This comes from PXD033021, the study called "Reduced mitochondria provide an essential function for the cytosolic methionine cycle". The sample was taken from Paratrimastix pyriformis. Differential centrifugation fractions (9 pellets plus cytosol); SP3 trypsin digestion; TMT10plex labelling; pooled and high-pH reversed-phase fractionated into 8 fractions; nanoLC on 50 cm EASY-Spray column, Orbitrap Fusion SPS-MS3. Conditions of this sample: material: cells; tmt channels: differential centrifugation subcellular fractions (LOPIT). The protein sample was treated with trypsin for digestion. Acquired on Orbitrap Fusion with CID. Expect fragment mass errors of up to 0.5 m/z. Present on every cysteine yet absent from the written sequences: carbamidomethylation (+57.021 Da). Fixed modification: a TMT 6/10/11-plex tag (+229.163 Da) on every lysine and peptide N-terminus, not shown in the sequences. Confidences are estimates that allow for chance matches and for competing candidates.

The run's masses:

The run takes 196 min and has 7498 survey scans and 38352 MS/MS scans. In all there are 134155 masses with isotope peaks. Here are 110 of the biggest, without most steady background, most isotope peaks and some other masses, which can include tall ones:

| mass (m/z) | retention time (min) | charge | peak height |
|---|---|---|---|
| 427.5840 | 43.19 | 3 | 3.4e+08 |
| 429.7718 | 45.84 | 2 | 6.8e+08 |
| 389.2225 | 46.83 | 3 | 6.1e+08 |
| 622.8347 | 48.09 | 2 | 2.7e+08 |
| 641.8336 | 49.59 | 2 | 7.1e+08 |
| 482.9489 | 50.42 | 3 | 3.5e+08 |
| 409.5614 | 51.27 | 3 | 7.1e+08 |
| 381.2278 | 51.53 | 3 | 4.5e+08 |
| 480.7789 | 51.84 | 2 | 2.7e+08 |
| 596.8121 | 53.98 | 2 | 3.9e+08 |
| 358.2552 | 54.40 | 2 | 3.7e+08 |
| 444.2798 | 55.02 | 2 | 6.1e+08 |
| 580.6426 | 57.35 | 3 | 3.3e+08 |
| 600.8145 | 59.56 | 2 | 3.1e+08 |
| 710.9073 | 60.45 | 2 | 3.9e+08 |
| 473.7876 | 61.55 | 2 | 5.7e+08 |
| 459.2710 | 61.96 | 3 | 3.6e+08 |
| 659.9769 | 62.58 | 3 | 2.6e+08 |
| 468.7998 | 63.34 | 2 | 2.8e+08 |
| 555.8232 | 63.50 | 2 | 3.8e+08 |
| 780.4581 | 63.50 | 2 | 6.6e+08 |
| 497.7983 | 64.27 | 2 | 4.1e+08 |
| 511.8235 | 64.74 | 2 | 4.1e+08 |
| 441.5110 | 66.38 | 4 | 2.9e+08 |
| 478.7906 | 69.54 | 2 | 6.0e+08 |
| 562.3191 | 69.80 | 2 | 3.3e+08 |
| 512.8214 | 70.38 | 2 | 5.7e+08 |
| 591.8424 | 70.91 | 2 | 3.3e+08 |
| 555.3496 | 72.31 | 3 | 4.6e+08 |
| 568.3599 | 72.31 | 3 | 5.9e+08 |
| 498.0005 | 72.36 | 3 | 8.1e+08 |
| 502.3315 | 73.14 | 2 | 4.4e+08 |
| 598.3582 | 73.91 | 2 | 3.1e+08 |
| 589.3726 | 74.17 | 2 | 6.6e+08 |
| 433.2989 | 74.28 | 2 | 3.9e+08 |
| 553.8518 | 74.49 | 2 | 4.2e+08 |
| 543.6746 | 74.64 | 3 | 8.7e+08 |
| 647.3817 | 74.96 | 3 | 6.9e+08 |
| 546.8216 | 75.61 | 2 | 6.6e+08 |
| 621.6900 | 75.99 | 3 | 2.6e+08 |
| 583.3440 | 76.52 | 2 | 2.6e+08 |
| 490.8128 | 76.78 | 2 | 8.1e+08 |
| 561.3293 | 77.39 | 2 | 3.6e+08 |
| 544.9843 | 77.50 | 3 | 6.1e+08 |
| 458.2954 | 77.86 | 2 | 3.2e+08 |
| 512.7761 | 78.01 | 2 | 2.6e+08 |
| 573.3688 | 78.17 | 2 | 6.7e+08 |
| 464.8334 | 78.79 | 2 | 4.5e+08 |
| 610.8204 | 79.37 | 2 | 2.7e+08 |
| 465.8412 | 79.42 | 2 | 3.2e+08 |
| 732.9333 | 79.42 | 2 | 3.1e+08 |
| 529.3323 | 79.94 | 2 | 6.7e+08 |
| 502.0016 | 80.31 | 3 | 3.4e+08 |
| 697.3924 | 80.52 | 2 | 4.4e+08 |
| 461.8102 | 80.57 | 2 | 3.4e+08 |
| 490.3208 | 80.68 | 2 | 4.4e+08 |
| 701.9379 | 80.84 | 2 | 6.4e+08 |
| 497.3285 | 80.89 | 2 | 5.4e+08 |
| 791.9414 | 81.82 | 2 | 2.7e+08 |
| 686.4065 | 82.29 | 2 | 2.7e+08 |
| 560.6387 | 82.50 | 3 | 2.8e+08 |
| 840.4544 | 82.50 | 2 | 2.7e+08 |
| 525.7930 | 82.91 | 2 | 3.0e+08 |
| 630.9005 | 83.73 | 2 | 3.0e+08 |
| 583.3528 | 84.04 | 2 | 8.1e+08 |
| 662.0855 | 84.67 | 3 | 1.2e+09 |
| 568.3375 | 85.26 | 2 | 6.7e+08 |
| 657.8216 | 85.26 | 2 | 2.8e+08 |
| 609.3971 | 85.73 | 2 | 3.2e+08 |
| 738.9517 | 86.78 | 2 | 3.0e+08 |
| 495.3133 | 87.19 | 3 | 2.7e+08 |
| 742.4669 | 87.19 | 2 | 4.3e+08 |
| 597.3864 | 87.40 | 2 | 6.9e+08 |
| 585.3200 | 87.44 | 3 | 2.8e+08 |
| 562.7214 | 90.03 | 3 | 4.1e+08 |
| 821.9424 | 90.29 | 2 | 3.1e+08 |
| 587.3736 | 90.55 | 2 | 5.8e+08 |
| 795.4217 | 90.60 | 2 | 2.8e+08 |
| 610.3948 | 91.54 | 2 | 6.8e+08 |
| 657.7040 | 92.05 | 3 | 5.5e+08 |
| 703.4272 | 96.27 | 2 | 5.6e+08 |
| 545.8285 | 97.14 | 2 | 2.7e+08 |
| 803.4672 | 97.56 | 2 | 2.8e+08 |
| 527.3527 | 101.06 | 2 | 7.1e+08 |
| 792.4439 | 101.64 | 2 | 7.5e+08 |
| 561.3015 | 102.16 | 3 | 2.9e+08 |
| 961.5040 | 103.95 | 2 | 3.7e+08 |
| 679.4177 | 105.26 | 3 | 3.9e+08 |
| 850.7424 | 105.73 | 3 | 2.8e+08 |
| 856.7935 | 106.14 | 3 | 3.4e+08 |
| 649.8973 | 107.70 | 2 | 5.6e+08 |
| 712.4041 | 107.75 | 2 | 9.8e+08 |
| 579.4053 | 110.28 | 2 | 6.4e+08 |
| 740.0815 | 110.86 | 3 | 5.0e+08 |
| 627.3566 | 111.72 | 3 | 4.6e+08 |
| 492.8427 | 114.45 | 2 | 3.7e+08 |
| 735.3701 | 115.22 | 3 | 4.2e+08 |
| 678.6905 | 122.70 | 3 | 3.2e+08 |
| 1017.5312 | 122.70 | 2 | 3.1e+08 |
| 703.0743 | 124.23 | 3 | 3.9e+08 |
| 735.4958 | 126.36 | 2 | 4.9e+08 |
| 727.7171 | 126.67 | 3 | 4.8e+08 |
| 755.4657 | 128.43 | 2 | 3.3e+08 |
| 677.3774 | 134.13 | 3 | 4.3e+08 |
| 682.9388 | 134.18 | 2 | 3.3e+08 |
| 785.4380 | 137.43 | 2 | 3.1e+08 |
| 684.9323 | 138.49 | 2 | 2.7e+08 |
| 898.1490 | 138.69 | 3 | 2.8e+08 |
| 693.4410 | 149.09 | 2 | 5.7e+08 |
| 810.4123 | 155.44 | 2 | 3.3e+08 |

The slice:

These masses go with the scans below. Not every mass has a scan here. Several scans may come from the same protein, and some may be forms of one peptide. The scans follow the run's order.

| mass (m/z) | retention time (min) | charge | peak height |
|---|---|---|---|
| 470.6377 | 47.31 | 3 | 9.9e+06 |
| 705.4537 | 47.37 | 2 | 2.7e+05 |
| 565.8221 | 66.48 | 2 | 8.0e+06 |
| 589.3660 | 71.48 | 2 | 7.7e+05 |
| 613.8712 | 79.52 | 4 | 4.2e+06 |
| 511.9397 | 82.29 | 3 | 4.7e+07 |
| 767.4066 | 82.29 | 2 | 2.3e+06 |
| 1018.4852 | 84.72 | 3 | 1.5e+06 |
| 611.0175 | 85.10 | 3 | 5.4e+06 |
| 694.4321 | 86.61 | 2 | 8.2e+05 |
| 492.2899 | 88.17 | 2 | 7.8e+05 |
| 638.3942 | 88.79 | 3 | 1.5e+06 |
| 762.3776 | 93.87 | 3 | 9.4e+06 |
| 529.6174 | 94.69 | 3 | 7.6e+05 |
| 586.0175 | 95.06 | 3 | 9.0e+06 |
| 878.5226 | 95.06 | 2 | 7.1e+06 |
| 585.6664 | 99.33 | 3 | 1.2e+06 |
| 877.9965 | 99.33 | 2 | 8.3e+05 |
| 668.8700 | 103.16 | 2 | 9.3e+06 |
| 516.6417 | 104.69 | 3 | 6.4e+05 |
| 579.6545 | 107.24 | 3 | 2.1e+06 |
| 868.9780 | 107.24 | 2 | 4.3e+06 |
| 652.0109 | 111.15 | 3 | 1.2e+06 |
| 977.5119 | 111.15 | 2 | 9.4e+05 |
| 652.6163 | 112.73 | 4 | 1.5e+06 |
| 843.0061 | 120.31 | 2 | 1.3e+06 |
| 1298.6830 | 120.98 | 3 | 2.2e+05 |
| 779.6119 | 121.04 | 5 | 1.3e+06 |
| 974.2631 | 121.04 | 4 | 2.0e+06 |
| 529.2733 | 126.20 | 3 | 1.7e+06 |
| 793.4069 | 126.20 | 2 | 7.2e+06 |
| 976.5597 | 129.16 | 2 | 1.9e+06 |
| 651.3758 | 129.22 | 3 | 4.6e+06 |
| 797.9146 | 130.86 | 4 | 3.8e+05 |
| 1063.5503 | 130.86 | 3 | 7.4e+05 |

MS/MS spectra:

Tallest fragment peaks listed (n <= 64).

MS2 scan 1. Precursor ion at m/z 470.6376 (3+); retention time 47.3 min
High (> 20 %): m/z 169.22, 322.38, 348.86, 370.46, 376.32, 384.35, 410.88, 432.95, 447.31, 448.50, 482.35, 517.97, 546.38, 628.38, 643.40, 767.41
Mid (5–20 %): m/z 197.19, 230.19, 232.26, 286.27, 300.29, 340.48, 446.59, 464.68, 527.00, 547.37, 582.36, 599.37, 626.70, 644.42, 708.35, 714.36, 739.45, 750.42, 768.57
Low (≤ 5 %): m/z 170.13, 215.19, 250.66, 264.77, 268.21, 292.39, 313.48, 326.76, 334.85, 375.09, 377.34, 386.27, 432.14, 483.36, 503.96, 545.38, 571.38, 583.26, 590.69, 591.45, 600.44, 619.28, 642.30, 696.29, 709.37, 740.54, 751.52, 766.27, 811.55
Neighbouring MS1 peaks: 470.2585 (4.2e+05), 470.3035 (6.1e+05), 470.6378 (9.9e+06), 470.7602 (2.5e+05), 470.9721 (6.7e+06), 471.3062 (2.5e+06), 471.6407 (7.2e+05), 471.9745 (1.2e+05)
Annotation: y1 +K at 376.32 | y2 +A at 447.31 | y3 +V at 546.38 | y4 +P at 643.40 | y4++ at 322.38 | y6 +PA at 811.55 | b1 +R at 386.27 | b4 +AAA at 599.37 | b4++ at 300.29 | b5++ +P at 348.86 | b6 +A at 767.41 | b6++ at 384.35 | b7++ +P at 432.95 | b8++ +V at 482.35 | b9++ +A at 517.97 | b4-NH3 at 582.36 | b6-NH3 at 750.42 | y1 M+1 at 377.34 | y2 M+1 at 448.50 | y3 M+1 at 547.37 | b4-NH3 M+1 at 583.26 | b4 M+1 at 600.44 | y4 M+1 at 644.42 | b6-NH3 M+1 at 751.52 | b6 M+1 at 768.57
ID: RAAAPAPVAK
ID confidence: 0.99
Source protein: 40S ribosomal protein S6 (PAPYR_10162, A0ABQ8UC79)

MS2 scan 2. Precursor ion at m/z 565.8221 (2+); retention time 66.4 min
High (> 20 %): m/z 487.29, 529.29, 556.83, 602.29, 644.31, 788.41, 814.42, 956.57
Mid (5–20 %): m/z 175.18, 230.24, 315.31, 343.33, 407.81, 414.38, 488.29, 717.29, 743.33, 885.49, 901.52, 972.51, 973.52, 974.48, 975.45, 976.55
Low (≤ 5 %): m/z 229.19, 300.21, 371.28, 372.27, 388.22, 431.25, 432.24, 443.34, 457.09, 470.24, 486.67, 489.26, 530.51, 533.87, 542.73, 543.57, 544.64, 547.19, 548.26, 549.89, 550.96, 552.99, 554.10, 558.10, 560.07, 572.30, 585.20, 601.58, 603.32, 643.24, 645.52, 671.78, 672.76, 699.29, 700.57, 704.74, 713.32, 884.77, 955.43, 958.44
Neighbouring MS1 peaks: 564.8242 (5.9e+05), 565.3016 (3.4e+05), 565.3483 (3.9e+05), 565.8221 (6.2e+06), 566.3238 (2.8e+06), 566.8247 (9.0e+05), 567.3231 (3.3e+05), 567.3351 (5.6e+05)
Annotation: y1 +R at 175.18 | y4 +AAA at 388.22 | y5 +V at 487.29 | y6 +D at 602.29 | y7 +D at 717.29 | y8 +A at 788.41 | b1 +L at 343.33 | b2 +A at 414.38 | b3 +D at 529.29 | b4 +D at 644.31 | b5 +V at 743.33 | b6 +A at 814.42 | b7 +A at 885.49 | b8 +A at 956.57 | y2-NH3 at 229.19 | y3-NH3 at 300.21 | a1 at 315.31 | precursor-H2O++ at 556.83 | y5 M+1 at 488.29 | y6 M+1 at 603.32
ID: LADDVAAAR
ID confidence: 0.99
Source protein: Smad nuclear-interacting protein 1 (PAPYR_4393, A0ABQ8UNQ1)

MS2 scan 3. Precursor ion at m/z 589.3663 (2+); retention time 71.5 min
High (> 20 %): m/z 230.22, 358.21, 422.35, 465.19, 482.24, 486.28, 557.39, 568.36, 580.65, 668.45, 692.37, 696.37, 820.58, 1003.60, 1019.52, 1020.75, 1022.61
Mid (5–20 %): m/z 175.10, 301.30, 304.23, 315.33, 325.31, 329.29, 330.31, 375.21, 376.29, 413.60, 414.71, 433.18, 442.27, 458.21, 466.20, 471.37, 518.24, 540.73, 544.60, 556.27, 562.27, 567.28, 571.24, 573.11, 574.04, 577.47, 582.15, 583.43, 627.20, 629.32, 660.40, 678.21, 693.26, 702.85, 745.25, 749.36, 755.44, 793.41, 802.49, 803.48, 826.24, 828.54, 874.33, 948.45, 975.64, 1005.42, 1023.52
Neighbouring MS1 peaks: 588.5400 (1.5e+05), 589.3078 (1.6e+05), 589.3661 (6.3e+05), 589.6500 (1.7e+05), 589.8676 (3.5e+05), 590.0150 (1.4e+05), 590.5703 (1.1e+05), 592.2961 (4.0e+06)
Annotation: y1 +R at 175.10 | y4 +PPL at 482.24 | y6 +PL at 692.37 | y7 +Q at 820.58 | b1 +Q at 358.21 | b2 +Q at 486.28 | b3 +P at 583.43 | b4 +L at 696.37 | b5 +P at 793.41 | b7 +PL at 1003.60 | y7-H2O at 802.49 | a1 at 330.31 | a2 at 458.21 | a4 at 668.45 | a7 at 975.64 | precursor-H2O++ at 580.65 | y6 M+1 at 693.26
ID: QQPLPPLR
ID confidence: 0.85
Source protein: RNA-binding motif protein (PAPYR_2334, A0ABQ8UWZ7)

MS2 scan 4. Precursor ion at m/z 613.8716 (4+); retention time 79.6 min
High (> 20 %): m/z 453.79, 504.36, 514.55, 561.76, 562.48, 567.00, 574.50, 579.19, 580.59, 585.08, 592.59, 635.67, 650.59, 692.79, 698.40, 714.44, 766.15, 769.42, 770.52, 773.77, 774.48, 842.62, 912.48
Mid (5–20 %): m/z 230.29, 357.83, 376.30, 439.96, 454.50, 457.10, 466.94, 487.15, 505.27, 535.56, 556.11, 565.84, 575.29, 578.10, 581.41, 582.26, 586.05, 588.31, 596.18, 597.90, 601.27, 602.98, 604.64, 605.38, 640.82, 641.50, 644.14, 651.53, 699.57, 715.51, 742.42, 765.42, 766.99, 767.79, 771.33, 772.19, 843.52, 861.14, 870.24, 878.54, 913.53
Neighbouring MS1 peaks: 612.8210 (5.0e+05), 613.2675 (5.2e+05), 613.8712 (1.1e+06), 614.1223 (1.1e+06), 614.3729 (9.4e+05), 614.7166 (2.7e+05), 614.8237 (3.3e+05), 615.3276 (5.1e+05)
Annotation: y1 +K at 376.30 | y2 +Q at 504.36 | y4 +PI at 714.44 | y4++ at 357.83 | y6 +PT at 912.48 | y7++ +K at 635.67 | y8++ +N at 692.79 | y9++ +Y at 773.77 | y10++ +H at 842.62 | b4 at 698.40 | b5 +A at 769.42 | b6++ +H at 453.79 | b7++ +Y at 535.56 | b8++ +N at 592.59 | b9+++ +K at 514.55 | b11++ +PT at 870.24 | b11+++ at 580.59 | b11-H2O++ at 861.14 | y2 M+1 at 505.27 | b4 M+1 at 699.57 | y4 M+1 at 715.51 | b5 M+1 at 770.52 | y6 M+1 at 913.53
ID: NIQLAHYNKPTPIQK
ID confidence: 0.99
Source protein: RNA helicase (PAPYR_5201, A0ABQ8UI66)

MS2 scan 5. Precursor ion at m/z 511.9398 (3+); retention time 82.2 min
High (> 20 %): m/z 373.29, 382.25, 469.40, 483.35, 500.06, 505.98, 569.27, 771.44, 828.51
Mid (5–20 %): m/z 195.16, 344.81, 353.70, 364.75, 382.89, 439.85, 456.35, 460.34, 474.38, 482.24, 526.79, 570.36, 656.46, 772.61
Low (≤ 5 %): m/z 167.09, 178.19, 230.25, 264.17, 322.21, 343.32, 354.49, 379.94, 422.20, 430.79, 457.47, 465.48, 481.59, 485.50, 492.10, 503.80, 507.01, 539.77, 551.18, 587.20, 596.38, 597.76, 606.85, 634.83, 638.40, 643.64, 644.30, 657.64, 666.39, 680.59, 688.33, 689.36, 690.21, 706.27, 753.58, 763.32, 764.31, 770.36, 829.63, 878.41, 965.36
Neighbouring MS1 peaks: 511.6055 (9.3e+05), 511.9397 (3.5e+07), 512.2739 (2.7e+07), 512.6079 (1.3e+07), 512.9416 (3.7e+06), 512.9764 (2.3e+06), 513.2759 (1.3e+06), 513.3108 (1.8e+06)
Annotation: y2 +FR at 322.21 | y3 +C at 482.24 | y4 +S at 569.27 | y5 +H at 706.27 | y5++ at 353.70 | y6 +G at 763.32 | y6++ at 382.25 | y7 +D at 878.41 | y7++ at 439.85 | y8 +S at 965.36 | y10++ +LL at 596.38 | b1 +L at 343.32 | b2 +L at 456.35 | b4 +LS at 656.46 | b5 +D at 771.44 | b6 +G at 828.51 | b8++ +HS at 526.79 | b9++ +C at 606.85 | b10++ +F at 680.59 | y4-H2O at 551.18 | y5-H2O++ at 344.81 | y6-H2O++ at 373.29 | y7-H2O++ at 430.79 | y8++ or b7++ at 483.35 | precursor-H2O+++ at 505.98 | b2 M+1 at 457.47 | y4 M+1 at 570.36 | b4 M+1 at 657.64 | y6 M+1 at 764.31 | b5 M+1 at 772.61 | b6 M+1 at 829.63
ID: LLLSDGHSCFR
ID confidence: 0.99
Source protein: 40S ribosomal protein S6 (PAPYR_10162, A0ABQ8UC79)

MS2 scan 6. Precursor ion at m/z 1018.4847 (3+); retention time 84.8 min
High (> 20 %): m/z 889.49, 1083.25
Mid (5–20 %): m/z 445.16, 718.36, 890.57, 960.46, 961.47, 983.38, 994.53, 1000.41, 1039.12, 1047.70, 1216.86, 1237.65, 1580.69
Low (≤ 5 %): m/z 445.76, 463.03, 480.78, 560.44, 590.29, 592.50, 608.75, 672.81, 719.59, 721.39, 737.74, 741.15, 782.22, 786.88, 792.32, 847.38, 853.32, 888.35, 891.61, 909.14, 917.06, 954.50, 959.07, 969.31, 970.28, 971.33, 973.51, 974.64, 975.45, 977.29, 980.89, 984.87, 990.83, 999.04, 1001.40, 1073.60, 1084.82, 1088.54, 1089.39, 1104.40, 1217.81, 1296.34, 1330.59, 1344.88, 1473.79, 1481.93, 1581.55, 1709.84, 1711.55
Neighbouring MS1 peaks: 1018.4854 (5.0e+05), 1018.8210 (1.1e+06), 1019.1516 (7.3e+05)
Annotation: y3 +ESK at 592.50 | y4 +E at 721.39 | y6 +PA at 889.49 | y7 +A at 960.46 | y7++ at 480.78 | y8 +Q at 1088.54 | y10 +QQ at 1344.88 | y10++ at 672.81 | y11 +E at 1473.79 | y12++ +V at 786.88 | y14++ +DE at 909.14 | b3 +NFV at 590.29 | b4 +Q at 718.36 | b5 +E at 847.38 | b6 +M[+15.9949] at 994.53 | b8 +NE at 1237.65 | b11 +DEV at 1580.69 | b12 +E at 1709.84 | b14++ +QQ at 983.38 | b15++ +Q at 1047.70 | b16++ +A at 1083.25 | b20++ at 1296.34 | b14-H2O++ at 974.64 | y6 M+1 at 890.57 | y7 M+1 at 961.47 | y8 M+1 at 1089.39 | b11 M+1 at 1581.55
ID: NFVQEM[+15.9949]NEDEVEQQQAPAEESK
ID confidence: 0.99
Source protein: Dual adapter for phosphotyrosine and 3-phosphotyrosine and 3-phosphoinositide (PAPYR_9244, A0ABQ8UCJ1)

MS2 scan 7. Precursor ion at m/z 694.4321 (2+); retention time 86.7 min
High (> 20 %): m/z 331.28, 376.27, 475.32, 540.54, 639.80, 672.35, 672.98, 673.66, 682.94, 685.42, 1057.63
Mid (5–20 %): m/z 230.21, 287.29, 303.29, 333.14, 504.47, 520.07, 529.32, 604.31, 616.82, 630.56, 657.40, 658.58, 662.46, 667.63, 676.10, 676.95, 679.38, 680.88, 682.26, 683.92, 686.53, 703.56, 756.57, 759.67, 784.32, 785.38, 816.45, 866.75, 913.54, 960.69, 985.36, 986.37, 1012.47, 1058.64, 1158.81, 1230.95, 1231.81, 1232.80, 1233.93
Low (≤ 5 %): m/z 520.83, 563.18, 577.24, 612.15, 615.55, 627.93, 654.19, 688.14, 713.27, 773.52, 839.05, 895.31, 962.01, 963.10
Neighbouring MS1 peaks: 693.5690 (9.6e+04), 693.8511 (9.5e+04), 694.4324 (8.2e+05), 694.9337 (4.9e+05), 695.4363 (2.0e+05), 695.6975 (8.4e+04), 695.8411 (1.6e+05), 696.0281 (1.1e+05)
Annotation: y1 +K at 376.27 | y2 +V at 475.32 | y3 +E at 604.31 | y4 +V at 703.56 | y5 +L at 816.45 | y7 +GS at 960.69 | y8 +P at 1057.63 | y8++ at 529.32 | b1 +T at 331.28 | b6 at 784.32 | b7 +E at 913.54 | b8 +V at 1012.47 | a1 at 303.29 | a5 at 657.40 | y8 M+1 at 1058.64
ID: TPGSLVEVK
ID confidence: 0.99
Source protein: Alpha-trehalose-phosphate synthase (PAPYR_9110, A0ABQ8UDF5)

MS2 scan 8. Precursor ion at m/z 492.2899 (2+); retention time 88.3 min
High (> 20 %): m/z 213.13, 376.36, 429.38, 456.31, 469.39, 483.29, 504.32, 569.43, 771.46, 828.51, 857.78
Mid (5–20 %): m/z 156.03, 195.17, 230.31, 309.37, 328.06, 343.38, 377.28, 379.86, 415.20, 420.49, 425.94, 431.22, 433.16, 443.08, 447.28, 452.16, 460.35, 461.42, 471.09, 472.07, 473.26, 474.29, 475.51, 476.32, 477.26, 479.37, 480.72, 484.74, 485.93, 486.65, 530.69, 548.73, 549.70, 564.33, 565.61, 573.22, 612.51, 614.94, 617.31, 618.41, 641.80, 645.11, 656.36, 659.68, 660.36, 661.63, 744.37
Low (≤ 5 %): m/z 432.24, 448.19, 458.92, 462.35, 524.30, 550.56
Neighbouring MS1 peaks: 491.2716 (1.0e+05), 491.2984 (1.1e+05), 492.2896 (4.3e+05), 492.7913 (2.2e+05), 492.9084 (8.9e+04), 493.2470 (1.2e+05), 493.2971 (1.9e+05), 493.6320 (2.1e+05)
Compared with scan 5, this peptide measures about 550.23 Da lighter. Shared peaks include scan 5's b1, b2, b4, b5 and b6. Shifted by that mass: scan 5's y5 to 156.03 (y1 here), y6 to 213.13 (y2 here), y7 to 328.06 (y3 here), y8 to 415.20 (y4 here).
Annotation: y1 +H at 156.03 | y2 +G at 213.13 | y3 +D at 328.06 | y4 +S at 415.20 | b1 +L at 343.38 | b2 +L at 456.31 | b3 +L at 569.43 | b4 +S at 656.36 | b5 +D at 771.46 | b6 +G at 828.51 | y2-H2O at 195.17 | precursor-H2O++ at 483.29
ID: LLLSDGH
ID confidence: 0.99
Source protein: 40S ribosomal protein S6 (PAPYR_10162, A0ABQ8UC79)

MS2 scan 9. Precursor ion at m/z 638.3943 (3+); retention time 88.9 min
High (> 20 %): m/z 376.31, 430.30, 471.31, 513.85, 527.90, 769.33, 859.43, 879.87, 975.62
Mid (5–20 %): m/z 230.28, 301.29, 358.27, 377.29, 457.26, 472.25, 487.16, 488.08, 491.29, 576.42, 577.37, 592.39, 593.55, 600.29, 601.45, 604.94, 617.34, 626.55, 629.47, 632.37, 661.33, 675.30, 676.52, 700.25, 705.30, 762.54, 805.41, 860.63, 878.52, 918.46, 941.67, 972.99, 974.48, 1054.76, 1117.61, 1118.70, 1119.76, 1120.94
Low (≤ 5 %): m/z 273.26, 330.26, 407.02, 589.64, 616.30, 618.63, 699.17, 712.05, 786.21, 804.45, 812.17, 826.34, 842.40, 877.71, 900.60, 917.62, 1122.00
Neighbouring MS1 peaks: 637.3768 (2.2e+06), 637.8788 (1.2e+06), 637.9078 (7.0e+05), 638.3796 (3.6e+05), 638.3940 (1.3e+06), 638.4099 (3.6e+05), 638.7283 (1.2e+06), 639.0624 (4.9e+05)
Annotation: y1 +K at 376.31 | y2 +D at 491.29 | y3 +T at 592.39 | y5 +GL at 762.54 | y6 +P at 859.43 | y6++ at 430.30 | b4++ at 407.02 | b5 +E at 941.67 | b5++ at 471.31 | b6 +I at 1054.76 | b6++ at 527.90 | b7++ +P at 576.42 | b8++ +G at 604.94 | b9++ +L at 661.33 | b10++ +T at 712.05 | b11++ +D at 769.33 | y1-H2O at 358.27 | y1 M+1 at 377.29 | y3 M+1 at 593.55 | y6 M+1 at 860.63
ID: KGPAEIPGLTDK
ID confidence: 0.99
Source protein: 40S ribosomal protein S6 (PAPYR_10162, A0ABQ8UC79)

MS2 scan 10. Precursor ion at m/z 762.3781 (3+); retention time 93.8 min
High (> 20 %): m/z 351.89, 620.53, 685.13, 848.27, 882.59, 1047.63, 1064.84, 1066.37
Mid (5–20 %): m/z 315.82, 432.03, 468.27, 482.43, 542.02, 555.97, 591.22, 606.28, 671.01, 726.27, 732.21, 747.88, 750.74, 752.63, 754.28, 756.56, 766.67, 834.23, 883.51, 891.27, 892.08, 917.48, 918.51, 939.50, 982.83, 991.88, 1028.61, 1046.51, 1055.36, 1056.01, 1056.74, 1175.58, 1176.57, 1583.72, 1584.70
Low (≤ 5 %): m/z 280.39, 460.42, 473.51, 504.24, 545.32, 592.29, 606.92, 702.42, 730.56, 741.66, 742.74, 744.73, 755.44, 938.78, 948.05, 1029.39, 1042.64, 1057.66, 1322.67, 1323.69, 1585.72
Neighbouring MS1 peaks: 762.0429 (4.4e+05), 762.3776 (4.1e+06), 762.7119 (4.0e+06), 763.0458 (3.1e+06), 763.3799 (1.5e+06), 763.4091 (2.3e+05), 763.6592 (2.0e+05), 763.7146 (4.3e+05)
Annotation: y4 at 504.24 | y5 +S at 591.22 | y6 +Y at 754.28 | y7 +Y at 917.48 | y8 +E at 1046.51 | y9 +E at 1175.58 | y10 +F at 1322.67 | y12 +CT at 1583.72 | b2 +KD at 702.42 | b2++ at 351.89 | b3++ +C at 432.03 | b4++ +T at 482.43 | b5++ +F at 555.97 | b6++ +E at 620.53 | b7++ +E at 685.13 | b8++ +Y at 766.67 | b9++ +Y at 848.27 | b10++ +S at 891.27 | b11++ +L at 948.05 | b13++ +SE at 1056.01 | b10-H2O++ at 882.59 | b12-H2O++ or b12-NH3++ at 982.83 | precursor-H2O+++ at 756.56 | y5 M+1 at 592.29 | y6 M+1 at 755.44 | y7 M+1 at 918.51 | y10 M+1 at 1323.69
ID: KDCTFEEYYSLSER
ID confidence: 0.99
Source protein: Autophagy-related protein 18 (PAPYR_7472, A0ABQ8UK71)

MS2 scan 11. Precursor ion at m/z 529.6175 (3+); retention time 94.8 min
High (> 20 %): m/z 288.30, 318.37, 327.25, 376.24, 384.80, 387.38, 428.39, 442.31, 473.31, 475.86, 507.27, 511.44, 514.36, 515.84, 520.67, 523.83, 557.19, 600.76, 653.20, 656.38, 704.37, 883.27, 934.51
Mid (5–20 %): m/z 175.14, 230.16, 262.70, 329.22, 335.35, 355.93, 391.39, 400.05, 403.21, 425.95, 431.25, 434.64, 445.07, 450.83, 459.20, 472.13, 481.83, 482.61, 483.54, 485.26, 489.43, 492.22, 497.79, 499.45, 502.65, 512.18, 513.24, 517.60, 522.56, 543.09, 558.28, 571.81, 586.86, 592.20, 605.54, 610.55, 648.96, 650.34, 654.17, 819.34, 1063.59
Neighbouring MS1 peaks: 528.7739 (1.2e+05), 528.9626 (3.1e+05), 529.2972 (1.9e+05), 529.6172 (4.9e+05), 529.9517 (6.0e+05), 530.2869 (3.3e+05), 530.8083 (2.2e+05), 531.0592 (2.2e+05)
Annotation: y1 +R at 175.14 | y2 +L at 288.30 | y3 +V at 387.38 | y4++ +H at 262.70 | y5 +E at 653.20 | y5++ at 327.25 | y6++ +D at 384.80 | y7 +N[+0.9840] at 883.27 | y7++ at 442.31 | y8++ +F at 515.84 | b1 +V at 329.22 | b2 +V at 428.39 | b3 +E at 557.19 | b4 +F at 704.37 | b5 +N[+0.9840] at 819.34 | b6 +D at 934.51 | b7 +E at 1063.59 | b8++ +H at 600.76 | b9++ +V at 650.34 | y5-H2O++ at 318.37 | precursor-H2O+++ at 523.83 | b3 M+1 at 558.28 | y5 M+1 at 654.17
ID: VVEFN[+0.9840]DEHVLR
ID confidence: 0.99
Source protein: 40S ribosomal protein S6 (PAPYR_10162, A0ABQ8UC79)

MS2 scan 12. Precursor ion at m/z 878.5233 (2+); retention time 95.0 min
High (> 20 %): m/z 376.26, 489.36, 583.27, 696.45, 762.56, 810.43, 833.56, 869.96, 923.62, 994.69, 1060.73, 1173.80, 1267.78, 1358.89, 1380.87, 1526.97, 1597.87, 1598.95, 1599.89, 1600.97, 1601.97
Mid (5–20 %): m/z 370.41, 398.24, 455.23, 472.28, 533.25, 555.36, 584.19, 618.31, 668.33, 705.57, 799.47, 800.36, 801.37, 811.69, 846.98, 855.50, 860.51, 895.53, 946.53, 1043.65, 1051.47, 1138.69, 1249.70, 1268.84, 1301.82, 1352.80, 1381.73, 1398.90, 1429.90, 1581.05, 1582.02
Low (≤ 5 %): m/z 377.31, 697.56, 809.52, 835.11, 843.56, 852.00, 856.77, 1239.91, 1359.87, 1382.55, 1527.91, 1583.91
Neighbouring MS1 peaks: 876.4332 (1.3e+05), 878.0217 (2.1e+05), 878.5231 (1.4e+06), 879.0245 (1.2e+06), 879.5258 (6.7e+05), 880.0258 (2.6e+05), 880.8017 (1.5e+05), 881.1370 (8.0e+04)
Annotation: y1 +K at 376.26 | y2 +I at 489.36 | y3 +E at 618.31 | y4 +S at 705.57 | y5 +G at 762.56 | y6 +A at 833.56 | y7 +I at 946.53 | y8 +N at 1060.73 | y9 +I at 1173.80 | y10 +Q at 1301.82 | y11 +G at 1358.89 | y12 +A at 1429.90 | b2 +PA at 398.24 | b3 +G at 455.23 | b4 +Q at 583.27 | b5 +I at 696.45 | b6 +N at 810.43 | b7 +I at 923.62 | b8 +A at 994.69 | b10 +GS at 1138.69 | b11 +E at 1267.78 | b12 +I at 1380.87 | y8-NH3 at 1043.65 | b11-H2O at 1249.70 | a2 at 370.41 | a4 at 555.36 | a12 at 1352.80 | precursor-H2O++ at 869.96 | y1 M+1 at 377.31 | b4 M+1 at 584.19 | b5 M+1 at 697.56 | b11 M+1 at 1268.84 | y11 M+1 at 1359.87 | b12 M+1 at 1381.73
ID: PAGQINIAGSEIK
ID confidence: 0.99
Source protein: Dual adapter for phosphotyrosine and 3-phosphotyrosine and 3-phosphoinositide (PAPYR_9244, A0ABQ8UCJ1)

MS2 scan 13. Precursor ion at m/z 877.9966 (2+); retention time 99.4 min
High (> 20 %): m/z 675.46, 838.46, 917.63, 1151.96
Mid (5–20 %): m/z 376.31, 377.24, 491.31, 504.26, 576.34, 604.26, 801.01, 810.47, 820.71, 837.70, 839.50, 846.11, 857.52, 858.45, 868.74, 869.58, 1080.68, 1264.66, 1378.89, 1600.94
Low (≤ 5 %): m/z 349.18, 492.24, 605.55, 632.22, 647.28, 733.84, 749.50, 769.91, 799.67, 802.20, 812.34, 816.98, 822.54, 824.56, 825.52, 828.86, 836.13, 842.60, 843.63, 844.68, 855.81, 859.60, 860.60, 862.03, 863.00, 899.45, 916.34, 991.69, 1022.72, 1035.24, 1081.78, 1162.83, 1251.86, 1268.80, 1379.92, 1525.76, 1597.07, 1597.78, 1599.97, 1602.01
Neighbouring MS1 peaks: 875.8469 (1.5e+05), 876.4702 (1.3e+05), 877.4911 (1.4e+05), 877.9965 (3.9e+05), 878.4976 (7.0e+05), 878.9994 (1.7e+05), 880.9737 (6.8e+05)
Annotation: y1 +K at 376.31 | y2 +Q at 504.26 | y7 at 917.63 | y8 +Y at 1080.68 | y9 +A at 1151.96 | y10 +I at 1264.66 | y11 +N at 1378.89 | b1 +F at 377.24 | b2 +N at 491.31 | b3 +I at 604.26 | b4 +A at 675.46 | b5 +Y at 838.46 | b7 +PS at 1022.72 | b10 +TGA at 1251.86 | y7-H2O at 899.45 | a1 at 349.18 | a5 at 810.47 | a3 or y9++ at 576.34 | y6 or b5-H2O at 820.71 | precursor-H2O++ at 868.74 | b2 M+1 at 492.24 | b5 M+1 at 839.50 | y8 M+1 at 1081.78
ID: FNIAYPSTGAQK
ID confidence: 0.99
Source protein: 40S ribosomal protein S6 (PAPYR_10162, A0ABQ8UC79)

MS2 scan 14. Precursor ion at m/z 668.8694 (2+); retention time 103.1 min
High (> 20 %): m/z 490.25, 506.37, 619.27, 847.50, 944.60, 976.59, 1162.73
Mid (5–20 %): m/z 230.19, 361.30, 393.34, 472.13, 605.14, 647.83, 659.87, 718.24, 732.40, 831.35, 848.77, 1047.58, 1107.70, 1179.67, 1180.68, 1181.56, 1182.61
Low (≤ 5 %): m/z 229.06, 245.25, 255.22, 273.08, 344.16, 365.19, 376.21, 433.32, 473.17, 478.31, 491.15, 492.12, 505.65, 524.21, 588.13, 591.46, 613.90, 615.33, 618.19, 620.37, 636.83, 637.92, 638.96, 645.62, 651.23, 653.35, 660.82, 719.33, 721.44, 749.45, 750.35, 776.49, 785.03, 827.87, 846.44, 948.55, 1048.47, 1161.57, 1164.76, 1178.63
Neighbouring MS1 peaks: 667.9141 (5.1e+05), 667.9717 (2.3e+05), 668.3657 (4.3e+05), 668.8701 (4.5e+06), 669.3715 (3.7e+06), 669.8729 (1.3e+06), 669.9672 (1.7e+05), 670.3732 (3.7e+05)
Annotation: y3 +ADR at 361.30 | y4 +E at 490.25 | y5 +D at 605.14 | y6 +L at 718.24 | y7 +I at 831.35 | y8 +L at 944.60 | b1 +Y at 393.34 | b2 +L at 506.37 | b3 +I at 619.27 | b4 +L at 732.40 | b5 +D at 847.50 | b6 +E at 976.59 | b7 +A at 1047.58 | b8 +D at 1162.73 | y2-NH3 at 273.08 | y3-NH3 at 344.16 | y4-H2O at 472.13 | a1 at 365.19 | a2 at 478.31 | a3 at 591.46 | a6 at 948.55 | precursor-H2O++ at 659.87 | y4 M+1 at 491.15 | b3 M+1 at 620.37 | y6 M+1 at 719.33 | b7 M+1 at 1048.47
ID: YLILDEADR
ID confidence: 0.99
Source protein: RNA helicase (PAPYR_5201, A0ABQ8UI66)

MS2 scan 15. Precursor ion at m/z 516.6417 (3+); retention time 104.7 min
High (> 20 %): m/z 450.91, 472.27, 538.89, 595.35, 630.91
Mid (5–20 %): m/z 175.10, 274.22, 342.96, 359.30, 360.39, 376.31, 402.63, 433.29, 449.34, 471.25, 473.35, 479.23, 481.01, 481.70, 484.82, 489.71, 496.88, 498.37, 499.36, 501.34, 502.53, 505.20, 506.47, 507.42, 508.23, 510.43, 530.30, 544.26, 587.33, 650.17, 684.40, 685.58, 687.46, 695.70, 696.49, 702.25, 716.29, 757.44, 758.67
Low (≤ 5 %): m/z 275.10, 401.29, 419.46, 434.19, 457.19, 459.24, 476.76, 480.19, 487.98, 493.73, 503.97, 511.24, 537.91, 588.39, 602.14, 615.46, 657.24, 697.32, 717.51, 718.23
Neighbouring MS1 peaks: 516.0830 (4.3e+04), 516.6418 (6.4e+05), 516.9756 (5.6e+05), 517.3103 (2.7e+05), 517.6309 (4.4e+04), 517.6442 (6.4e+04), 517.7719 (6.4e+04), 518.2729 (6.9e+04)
Annotation: y1 +R at 175.10 | y3 +AL at 359.30 | y4 +L at 472.27 | y5 +D at 587.33 | y6 +E at 716.29 | y9++ +VSI at 508.23 | b6++ at 481.70 | b7++ +D at 538.89 | b8++ +L at 595.35 | b9++ +A at 630.91 | b10++ +L at 687.46 | a2 at 505.20 | y4 M+1 at 473.35 | y5 M+1 at 588.39
ID: RFVSIEDLALR
ID confidence: 0.99
Source protein: DDRGK domain (PAPYR_3674, A0ABQ8UM71)

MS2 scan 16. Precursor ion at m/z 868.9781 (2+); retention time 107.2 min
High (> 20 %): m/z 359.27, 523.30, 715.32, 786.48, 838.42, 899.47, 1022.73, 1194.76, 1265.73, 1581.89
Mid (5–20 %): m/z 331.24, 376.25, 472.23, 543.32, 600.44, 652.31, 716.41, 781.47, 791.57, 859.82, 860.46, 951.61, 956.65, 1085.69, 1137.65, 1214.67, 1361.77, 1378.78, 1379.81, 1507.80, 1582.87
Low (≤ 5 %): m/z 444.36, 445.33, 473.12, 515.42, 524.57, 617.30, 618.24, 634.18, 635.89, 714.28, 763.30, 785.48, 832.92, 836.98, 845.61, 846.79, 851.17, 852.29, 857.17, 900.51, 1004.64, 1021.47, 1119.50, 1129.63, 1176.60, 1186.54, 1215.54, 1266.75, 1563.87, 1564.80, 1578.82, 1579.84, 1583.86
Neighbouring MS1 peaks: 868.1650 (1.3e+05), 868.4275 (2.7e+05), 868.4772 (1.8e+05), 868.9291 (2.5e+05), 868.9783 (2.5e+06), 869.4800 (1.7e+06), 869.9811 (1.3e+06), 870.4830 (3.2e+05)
Annotation: y1 +K at 376.25 | y2 +F at 523.30 | y3 +E at 652.31 | y4 +E at 781.47 | y5 +G at 838.42 | y6 +L at 951.61 | y7 +A at 1022.73 | y8 +D at 1137.65 | y9 +G at 1194.76 | y10 +A at 1265.73 | y11 +I at 1378.78 | b1 +E at 359.27 | b2 +I at 472.23 | b3 +A at 543.32 | b4 +G at 600.44 | b5 +D at 715.32 | b6 +A at 786.48 | b7 +L at 899.47 | b8 +G at 956.65 | b9 +E at 1085.69 | b10 +E at 1214.67 | y7-H2O at 1004.64 | y8-H2O at 1119.50 | y9-H2O at 1176.60 | a1 at 331.24 | a2 at 444.36 | a3 at 515.42 | precursor-H2O++ at 859.82 | b2 M+1 at 473.12 | b5 M+1 at 716.41 | b7 M+1 at 900.51 | b10 M+1 at 1215.54 | y10 M+1 at 1266.75 | y11 M+1 at 1379.81
ID: EIAGDALGEEFK
ID confidence: 0.99
Source protein: 40S ribosomal protein S6 (PAPYR_10162, A0ABQ8UC79)

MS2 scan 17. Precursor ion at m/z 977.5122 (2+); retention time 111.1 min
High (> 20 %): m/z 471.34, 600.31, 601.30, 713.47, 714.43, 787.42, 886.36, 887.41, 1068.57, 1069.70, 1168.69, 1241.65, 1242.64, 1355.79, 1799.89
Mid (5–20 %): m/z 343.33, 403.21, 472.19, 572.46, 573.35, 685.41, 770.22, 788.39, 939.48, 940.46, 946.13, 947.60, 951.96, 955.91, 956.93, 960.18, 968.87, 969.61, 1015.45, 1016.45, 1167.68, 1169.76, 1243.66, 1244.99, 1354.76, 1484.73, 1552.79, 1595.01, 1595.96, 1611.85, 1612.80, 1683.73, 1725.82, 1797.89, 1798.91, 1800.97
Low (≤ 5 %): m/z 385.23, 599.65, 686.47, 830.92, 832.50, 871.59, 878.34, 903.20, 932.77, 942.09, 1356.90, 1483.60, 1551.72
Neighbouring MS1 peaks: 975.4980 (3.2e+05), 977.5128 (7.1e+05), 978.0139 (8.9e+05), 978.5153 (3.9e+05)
Annotation: y3 +MPR at 403.21 | y7 at 787.42 | y8 +V at 886.36 | y9 +E at 1015.45 | y11 +PE at 1241.65 | y12 +L at 1354.76 | y13 +E at 1483.60 | y14 +Q at 1611.85 | b1 +L at 343.33 | b2 +Q at 471.34 | b3 +E at 600.31 | b4 +L at 713.47 | b6 +PE at 939.48 | b7 +E at 1068.57 | b8 +V at 1167.68 | b12 at 1551.72 | a3 at 572.46 | a4 at 685.41 | precursor-H2O++ at 968.87 | b2 M+1 at 472.19 | b3 M+1 at 601.30 | b4 M+1 at 714.43 | y7 M+1 at 788.39 | y8 M+1 at 887.41 | b6 M+1 at 940.46
ID: LQELPEEVPTGEMPR
ID confidence: 0.99
Source protein: DNA replication licensing factor MCM5 (PAPYR_8295, A0ABQ8UED9)

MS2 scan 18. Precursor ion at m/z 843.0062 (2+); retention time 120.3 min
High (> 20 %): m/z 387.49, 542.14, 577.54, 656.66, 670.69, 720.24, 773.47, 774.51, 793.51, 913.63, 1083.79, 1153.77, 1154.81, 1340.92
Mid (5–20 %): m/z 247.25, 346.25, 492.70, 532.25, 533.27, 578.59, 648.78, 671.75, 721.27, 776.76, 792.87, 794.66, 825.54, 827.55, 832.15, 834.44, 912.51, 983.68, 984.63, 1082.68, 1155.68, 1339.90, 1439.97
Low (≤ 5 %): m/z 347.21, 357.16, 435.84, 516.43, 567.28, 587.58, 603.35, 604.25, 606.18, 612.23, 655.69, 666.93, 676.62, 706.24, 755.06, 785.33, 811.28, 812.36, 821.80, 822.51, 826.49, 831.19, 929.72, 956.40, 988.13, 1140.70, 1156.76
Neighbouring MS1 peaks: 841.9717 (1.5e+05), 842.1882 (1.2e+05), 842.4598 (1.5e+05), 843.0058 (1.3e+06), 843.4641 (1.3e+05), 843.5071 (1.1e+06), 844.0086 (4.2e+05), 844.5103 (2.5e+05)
Annotation: -
ID: unknown

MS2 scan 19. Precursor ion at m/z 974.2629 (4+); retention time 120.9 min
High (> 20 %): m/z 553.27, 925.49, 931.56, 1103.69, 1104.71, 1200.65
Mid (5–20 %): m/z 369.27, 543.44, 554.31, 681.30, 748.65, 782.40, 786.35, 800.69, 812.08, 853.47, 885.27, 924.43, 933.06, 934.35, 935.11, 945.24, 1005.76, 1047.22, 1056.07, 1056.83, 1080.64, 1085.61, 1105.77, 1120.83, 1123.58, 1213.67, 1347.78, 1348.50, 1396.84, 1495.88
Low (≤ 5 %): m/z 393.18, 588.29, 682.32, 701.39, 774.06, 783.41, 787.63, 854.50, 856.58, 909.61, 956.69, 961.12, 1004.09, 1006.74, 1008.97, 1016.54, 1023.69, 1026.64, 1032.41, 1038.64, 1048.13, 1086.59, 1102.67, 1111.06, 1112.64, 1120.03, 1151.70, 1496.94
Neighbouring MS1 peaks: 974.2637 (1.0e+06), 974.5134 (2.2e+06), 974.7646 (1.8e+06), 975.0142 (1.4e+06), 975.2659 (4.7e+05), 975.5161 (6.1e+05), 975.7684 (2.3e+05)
Annotation: y3 +PPR at 369.27 | y5 +PS at 553.27 | y6 +Q at 681.30 | y7 +T at 782.40 | y8 +A at 853.47 | y9 +A at 924.43 | y10 +V at 1023.69 | y11 +G at 1080.64 | y30++ at 1347.78 | b4 at 588.29 | b5 +L at 701.39 | b8 +VDT at 1016.54 | b9 +S at 1103.69 | b10 +P at 1200.65 | b13 +PPT at 1495.88 | b9-H2O at 1085.61 | y5 M+1 at 554.31 | y6 M+1 at 682.32 | y7 M+1 at 783.41 | y8 M+1 at 854.50 | b9-H2O M+1 at 1086.59 | b9 M+1 at 1104.71 | b13 M+1 at 1496.94
ID: GAVMLVDTSPPPTPGPAAPASATPSATAAGVAATQPSPPR
ID confidence: 0.90
Source protein: Autophagy-related protein 18 (PAPYR_7472, A0ABQ8UK71)

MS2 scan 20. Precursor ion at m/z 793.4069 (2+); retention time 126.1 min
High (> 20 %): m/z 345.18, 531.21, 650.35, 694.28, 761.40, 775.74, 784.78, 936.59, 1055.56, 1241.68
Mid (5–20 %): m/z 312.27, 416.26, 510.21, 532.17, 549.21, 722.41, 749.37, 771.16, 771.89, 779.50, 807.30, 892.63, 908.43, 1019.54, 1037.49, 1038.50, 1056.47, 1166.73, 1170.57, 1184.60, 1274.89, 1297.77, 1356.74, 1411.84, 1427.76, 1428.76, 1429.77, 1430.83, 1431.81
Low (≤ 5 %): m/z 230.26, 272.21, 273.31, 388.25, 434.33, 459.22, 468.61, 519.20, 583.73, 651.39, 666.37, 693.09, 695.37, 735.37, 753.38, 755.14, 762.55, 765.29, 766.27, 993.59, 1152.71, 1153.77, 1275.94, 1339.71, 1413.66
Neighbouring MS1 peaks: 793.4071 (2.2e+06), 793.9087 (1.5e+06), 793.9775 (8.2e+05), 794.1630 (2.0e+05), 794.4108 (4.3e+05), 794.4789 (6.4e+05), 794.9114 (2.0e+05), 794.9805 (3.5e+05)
Annotation: y4 at 549.21 | y5 +T at 650.35 | y6 +E at 779.50 | y7 +I at 892.63 | y8 +Y at 1055.56 | y9 +D at 1170.57 | y10 +A at 1241.68 | b1 +D at 345.18 | b2 +A at 416.26 | b3 +D at 531.21 | b4 +Y at 694.28 | b5 +I at 807.30 | b6 +E at 936.59 | b7 +T at 1037.49 | b8 +F at 1184.60 | b9 +L at 1297.77 | b10 +N at 1411.84 | y2-NH3 at 272.21 | y6-H2O at 761.40 | y9-H2O at 1152.71 | b7-H2O at 1019.54 | b8-H2O at 1166.73 | a2 at 388.25 | a4 at 666.37 | a6 at 908.43 | precursor-H2O++ at 784.78 | b3 M+1 at 532.17 | y5 M+1 at 651.39 | b4 M+1 at 695.37 | y6-H2O M+1 at 762.55 | y8 M+1 at 1056.47 | y9-H2O M+1 at 1153.77
ID: DADYIETFLNR
ID confidence: 0.99
Source protein: RNA helicase (PAPYR_5201, A0ABQ8UI66)

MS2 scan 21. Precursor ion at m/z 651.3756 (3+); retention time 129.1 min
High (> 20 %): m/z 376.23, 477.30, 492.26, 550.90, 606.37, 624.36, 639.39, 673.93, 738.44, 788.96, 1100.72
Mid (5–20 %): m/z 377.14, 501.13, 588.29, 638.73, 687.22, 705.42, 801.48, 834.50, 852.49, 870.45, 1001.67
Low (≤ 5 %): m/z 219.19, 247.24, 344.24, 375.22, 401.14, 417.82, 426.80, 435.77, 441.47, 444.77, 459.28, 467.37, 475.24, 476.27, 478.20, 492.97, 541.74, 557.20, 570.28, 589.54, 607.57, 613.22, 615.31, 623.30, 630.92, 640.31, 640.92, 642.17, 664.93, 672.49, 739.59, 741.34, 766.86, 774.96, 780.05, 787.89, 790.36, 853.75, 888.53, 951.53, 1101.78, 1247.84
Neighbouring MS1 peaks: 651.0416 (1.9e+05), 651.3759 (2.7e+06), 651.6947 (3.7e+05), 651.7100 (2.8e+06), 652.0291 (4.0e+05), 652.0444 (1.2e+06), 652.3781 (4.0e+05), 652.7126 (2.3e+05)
Annotation: y1 +K at 376.23 | y2 +T at 477.30 | y3 +E at 606.37 | y4 +V at 705.42 | y5 +F at 852.49 | y5++ at 426.80 | y6 +V at 951.53 | y6++ at 476.27 | b6 at 801.48 | b7 +S at 888.53 | b8 +L at 1001.67 | b8++ at 501.13 | b9 +V at 1100.72 | b9++ at 550.90 | b10++ +F at 624.36 | b11++ +V at 673.93 | b12++ +E at 738.44 | b13++ +T at 788.96 | y3-H2O at 588.29 | y5-H2O at 834.50 | b4-H2O at 613.22 | b7-H2O at 870.45 | b7-H2O++ at 435.77 | b8-H2O++ at 492.26 | b10-H2O++ at 615.31 | b11-H2O++ at 664.93 | b13-H2O++ at 780.05 | y1 M+1 at 377.14 | y2 M+1 at 478.20 | y3 M+1 at 607.57 | b9 M+1 at 1101.78
ID: ANTDGLSLVFVETK
ID confidence: 0.99
Source protein: RNA helicase (PAPYR_5201, A0ABQ8UI66)

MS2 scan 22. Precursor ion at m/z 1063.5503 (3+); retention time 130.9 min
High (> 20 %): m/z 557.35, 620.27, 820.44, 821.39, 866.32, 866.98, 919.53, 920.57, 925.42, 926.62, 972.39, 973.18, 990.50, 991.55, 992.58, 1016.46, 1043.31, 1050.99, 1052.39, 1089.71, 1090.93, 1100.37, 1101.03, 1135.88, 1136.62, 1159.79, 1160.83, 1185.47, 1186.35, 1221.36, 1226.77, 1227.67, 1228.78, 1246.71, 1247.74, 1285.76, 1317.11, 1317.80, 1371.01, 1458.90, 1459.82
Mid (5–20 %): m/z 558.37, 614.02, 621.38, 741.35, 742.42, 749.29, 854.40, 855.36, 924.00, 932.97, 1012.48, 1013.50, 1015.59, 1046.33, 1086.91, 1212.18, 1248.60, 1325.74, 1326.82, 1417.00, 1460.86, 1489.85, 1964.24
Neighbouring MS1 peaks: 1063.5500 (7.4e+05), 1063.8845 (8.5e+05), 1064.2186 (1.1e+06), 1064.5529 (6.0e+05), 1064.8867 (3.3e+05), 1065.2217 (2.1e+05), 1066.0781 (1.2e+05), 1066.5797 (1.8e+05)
Annotation: y5 at 620.27 | y6 +E at 749.29 | y7 +A at 820.44 | y8 +V at 919.53 | y9 +A at 990.50 | y10 +V at 1089.71 | y11 +H at 1226.77 | y11++ at 614.02 | y12 +V at 1325.74 | y15++ +NQY at 866.32 | y17++ +PD at 972.39 | y18++ +S at 1015.59 | y24++ at 1317.11 | b3 +QAQ at 557.35 | b5 +PS at 741.35 | b6 +I at 854.40 | b7 +A at 925.42 | b8 +S at 1012.48 | b10 +FS at 1246.71 | b12 +PD at 1458.90 | b17++ at 1050.99 | b18++ +V at 1100.37 | b19++ +A at 1135.88 | b20++ +V at 1185.47 | b11-NH3 at 1326.82 | b3 M+1 at 558.37 | y7 M+1 at 821.39 | y8 M+1 at 920.57 | b7 M+1 at 926.62 | b8 M+1 at 1013.50 | b10 M+1 at 1247.74 | b12 M+1 at 1459.82
ID: QAQPSIASFSPDNQYVHVAVAEGLFQR
ID confidence: 0.99
Source protein: Autophagy-related protein 18 (PAPYR_7472, A0ABQ8UK71)

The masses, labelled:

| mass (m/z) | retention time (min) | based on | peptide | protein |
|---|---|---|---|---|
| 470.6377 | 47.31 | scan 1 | RAAAPAPVAK | 40S ribosomal protein S6 (A0ABQ8UC79) |
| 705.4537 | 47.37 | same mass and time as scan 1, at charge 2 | RAAAPAPVAK | 40S ribosomal protein S6 (A0ABQ8UC79) |
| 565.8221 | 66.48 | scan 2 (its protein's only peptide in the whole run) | LADDVAAAR | Smad nuclear-interacting protein 1 (A0ABQ8UNQ1) (rests on one peptide) |
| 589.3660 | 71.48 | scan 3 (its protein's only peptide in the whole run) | QQPLPPLR | RNA-binding motif protein (A0ABQ8UWZ7) (rests on one peptide) |
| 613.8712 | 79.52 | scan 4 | NIQLAHYNKPTPIQK | RNA helicase (A0ABQ8UI66) |
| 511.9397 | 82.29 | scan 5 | LLLSDGHSCFR | 40S ribosomal protein S6 (A0ABQ8UC79) |
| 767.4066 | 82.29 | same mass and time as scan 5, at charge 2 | LLLSDGHSCFR | 40S ribosomal protein S6 (A0ABQ8UC79) |
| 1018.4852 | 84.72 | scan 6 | NFVQEM[+15.9949]NEDEVEQQQAPAEESK | Dual adapter for phosphotyrosine and 3-phosphotyrosine and 3-phosphoinositide (A0ABQ8UCJ1) |
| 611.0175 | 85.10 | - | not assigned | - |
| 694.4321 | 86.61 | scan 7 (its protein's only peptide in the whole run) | TPGSLVEVK | Alpha-trehalose-phosphate synthase (A0ABQ8UDF5) (rests on one peptide) |
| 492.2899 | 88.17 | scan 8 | LLLSDGH | 40S ribosomal protein S6 (A0ABQ8UC79) |
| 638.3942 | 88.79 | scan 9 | KGPAEIPGLTDK | 40S ribosomal protein S6 (A0ABQ8UC79) |
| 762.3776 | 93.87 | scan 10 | KDCTFEEYYSLSER | Autophagy-related protein 18 (A0ABQ8UK71) |
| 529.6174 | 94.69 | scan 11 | VVEFN[+0.9840]DEHVLR | 40S ribosomal protein S6 (A0ABQ8UC79) |
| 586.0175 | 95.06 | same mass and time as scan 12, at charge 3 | PAGQINIAGSEIK | Dual adapter for phosphotyrosine and 3-phosphotyrosine and 3-phosphoinositide (A0ABQ8UCJ1) |
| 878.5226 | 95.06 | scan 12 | PAGQINIAGSEIK | Dual adapter for phosphotyrosine and 3-phosphotyrosine and 3-phosphoinositide (A0ABQ8UCJ1) |
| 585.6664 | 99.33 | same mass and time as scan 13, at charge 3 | FNIAYPSTGAQK | 40S ribosomal protein S6 (A0ABQ8UC79) |
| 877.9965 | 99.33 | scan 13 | FNIAYPSTGAQK | 40S ribosomal protein S6 (A0ABQ8UC79) |
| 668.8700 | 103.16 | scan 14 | YLILDEADR | RNA helicase (A0ABQ8UI66) |
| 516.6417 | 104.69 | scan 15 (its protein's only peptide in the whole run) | RFVSIEDLALR | DDRGK domain (A0ABQ8UM71) (rests on one peptide) |
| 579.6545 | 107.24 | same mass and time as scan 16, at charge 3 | EIAGDALGEEFK | 40S ribosomal protein S6 (A0ABQ8UC79) |
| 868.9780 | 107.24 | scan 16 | EIAGDALGEEFK | 40S ribosomal protein S6 (A0ABQ8UC79) |
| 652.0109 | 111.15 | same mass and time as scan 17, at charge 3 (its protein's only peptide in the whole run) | LQELPEEVPTGEMPR | DNA replication licensing factor MCM5 (A0ABQ8UED9) (rests on one peptide) |
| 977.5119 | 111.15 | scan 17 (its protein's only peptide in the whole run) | LQELPEEVPTGEMPR | DNA replication licensing factor MCM5 (A0ABQ8UED9) (rests on one peptide) |
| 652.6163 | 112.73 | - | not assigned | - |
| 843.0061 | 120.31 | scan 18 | not assigned | - |
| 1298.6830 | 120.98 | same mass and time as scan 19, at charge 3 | GAVMLVDTSPPPTPGPAAPASATPSATAAGVAATQPSPPR | Autophagy-related protein 18 (A0ABQ8UK71) |
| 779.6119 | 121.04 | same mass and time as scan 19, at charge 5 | GAVMLVDTSPPPTPGPAAPASATPSATAAGVAATQPSPPR | Autophagy-related protein 18 (A0ABQ8UK71) |
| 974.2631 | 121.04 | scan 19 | GAVMLVDTSPPPTPGPAAPASATPSATAAGVAATQPSPPR | Autophagy-related protein 18 (A0ABQ8UK71) |
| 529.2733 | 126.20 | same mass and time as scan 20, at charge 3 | DADYIETFLNR | RNA helicase (A0ABQ8UI66) |
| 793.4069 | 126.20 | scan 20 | DADYIETFLNR | RNA helicase (A0ABQ8UI66) |
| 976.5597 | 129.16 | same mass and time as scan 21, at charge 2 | ANTDGLSLVFVETK | RNA helicase (A0ABQ8UI66) |
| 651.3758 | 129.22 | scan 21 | ANTDGLSLVFVETK | RNA helicase (A0ABQ8UI66) |
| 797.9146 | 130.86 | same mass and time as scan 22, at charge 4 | QAQPSIASFSPDNQYVHVAVAEGLFQR | Autophagy-related protein 18 (A0ABQ8UK71) |
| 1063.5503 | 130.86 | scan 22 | QAQPSIASFSPDNQYVHVAVAEGLFQR | Autophagy-related protein 18 (A0ABQ8UK71) |

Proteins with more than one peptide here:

- Scans 1, 5, 8, 9, 11, 13 and 16: 7 peptides of 40S ribosomal protein S6 (PAPYR_10162, A0ABQ8UC79). These scans cover residues 3-25, 35-46, 75-85, 116-127 and 225-234 of its 234 residues.
- Scans 4, 14, 20 and 21: 4 peptides of RNA helicase (PAPYR_5201, A0ABQ8UI66). These scans cover residues 181-195, 329-337, 424-437 and 439-449 of its 690 residues.
- Scans 6 and 12: 2 peptides of Dual adapter for phosphotyrosine and 3-phosphotyrosine and 3-phosphoinositide (PAPYR_9244, A0ABQ8UCJ1). These scans cover residues 193-214 and 259-271 of its 319 residues.
- Scans 10, 19 and 22: 3 peptides of Autophagy-related protein 18 (PAPYR_7472, A0ABQ8UK71). These scans cover residues 175-214, 314-340 and 353-366 of its 377 residues.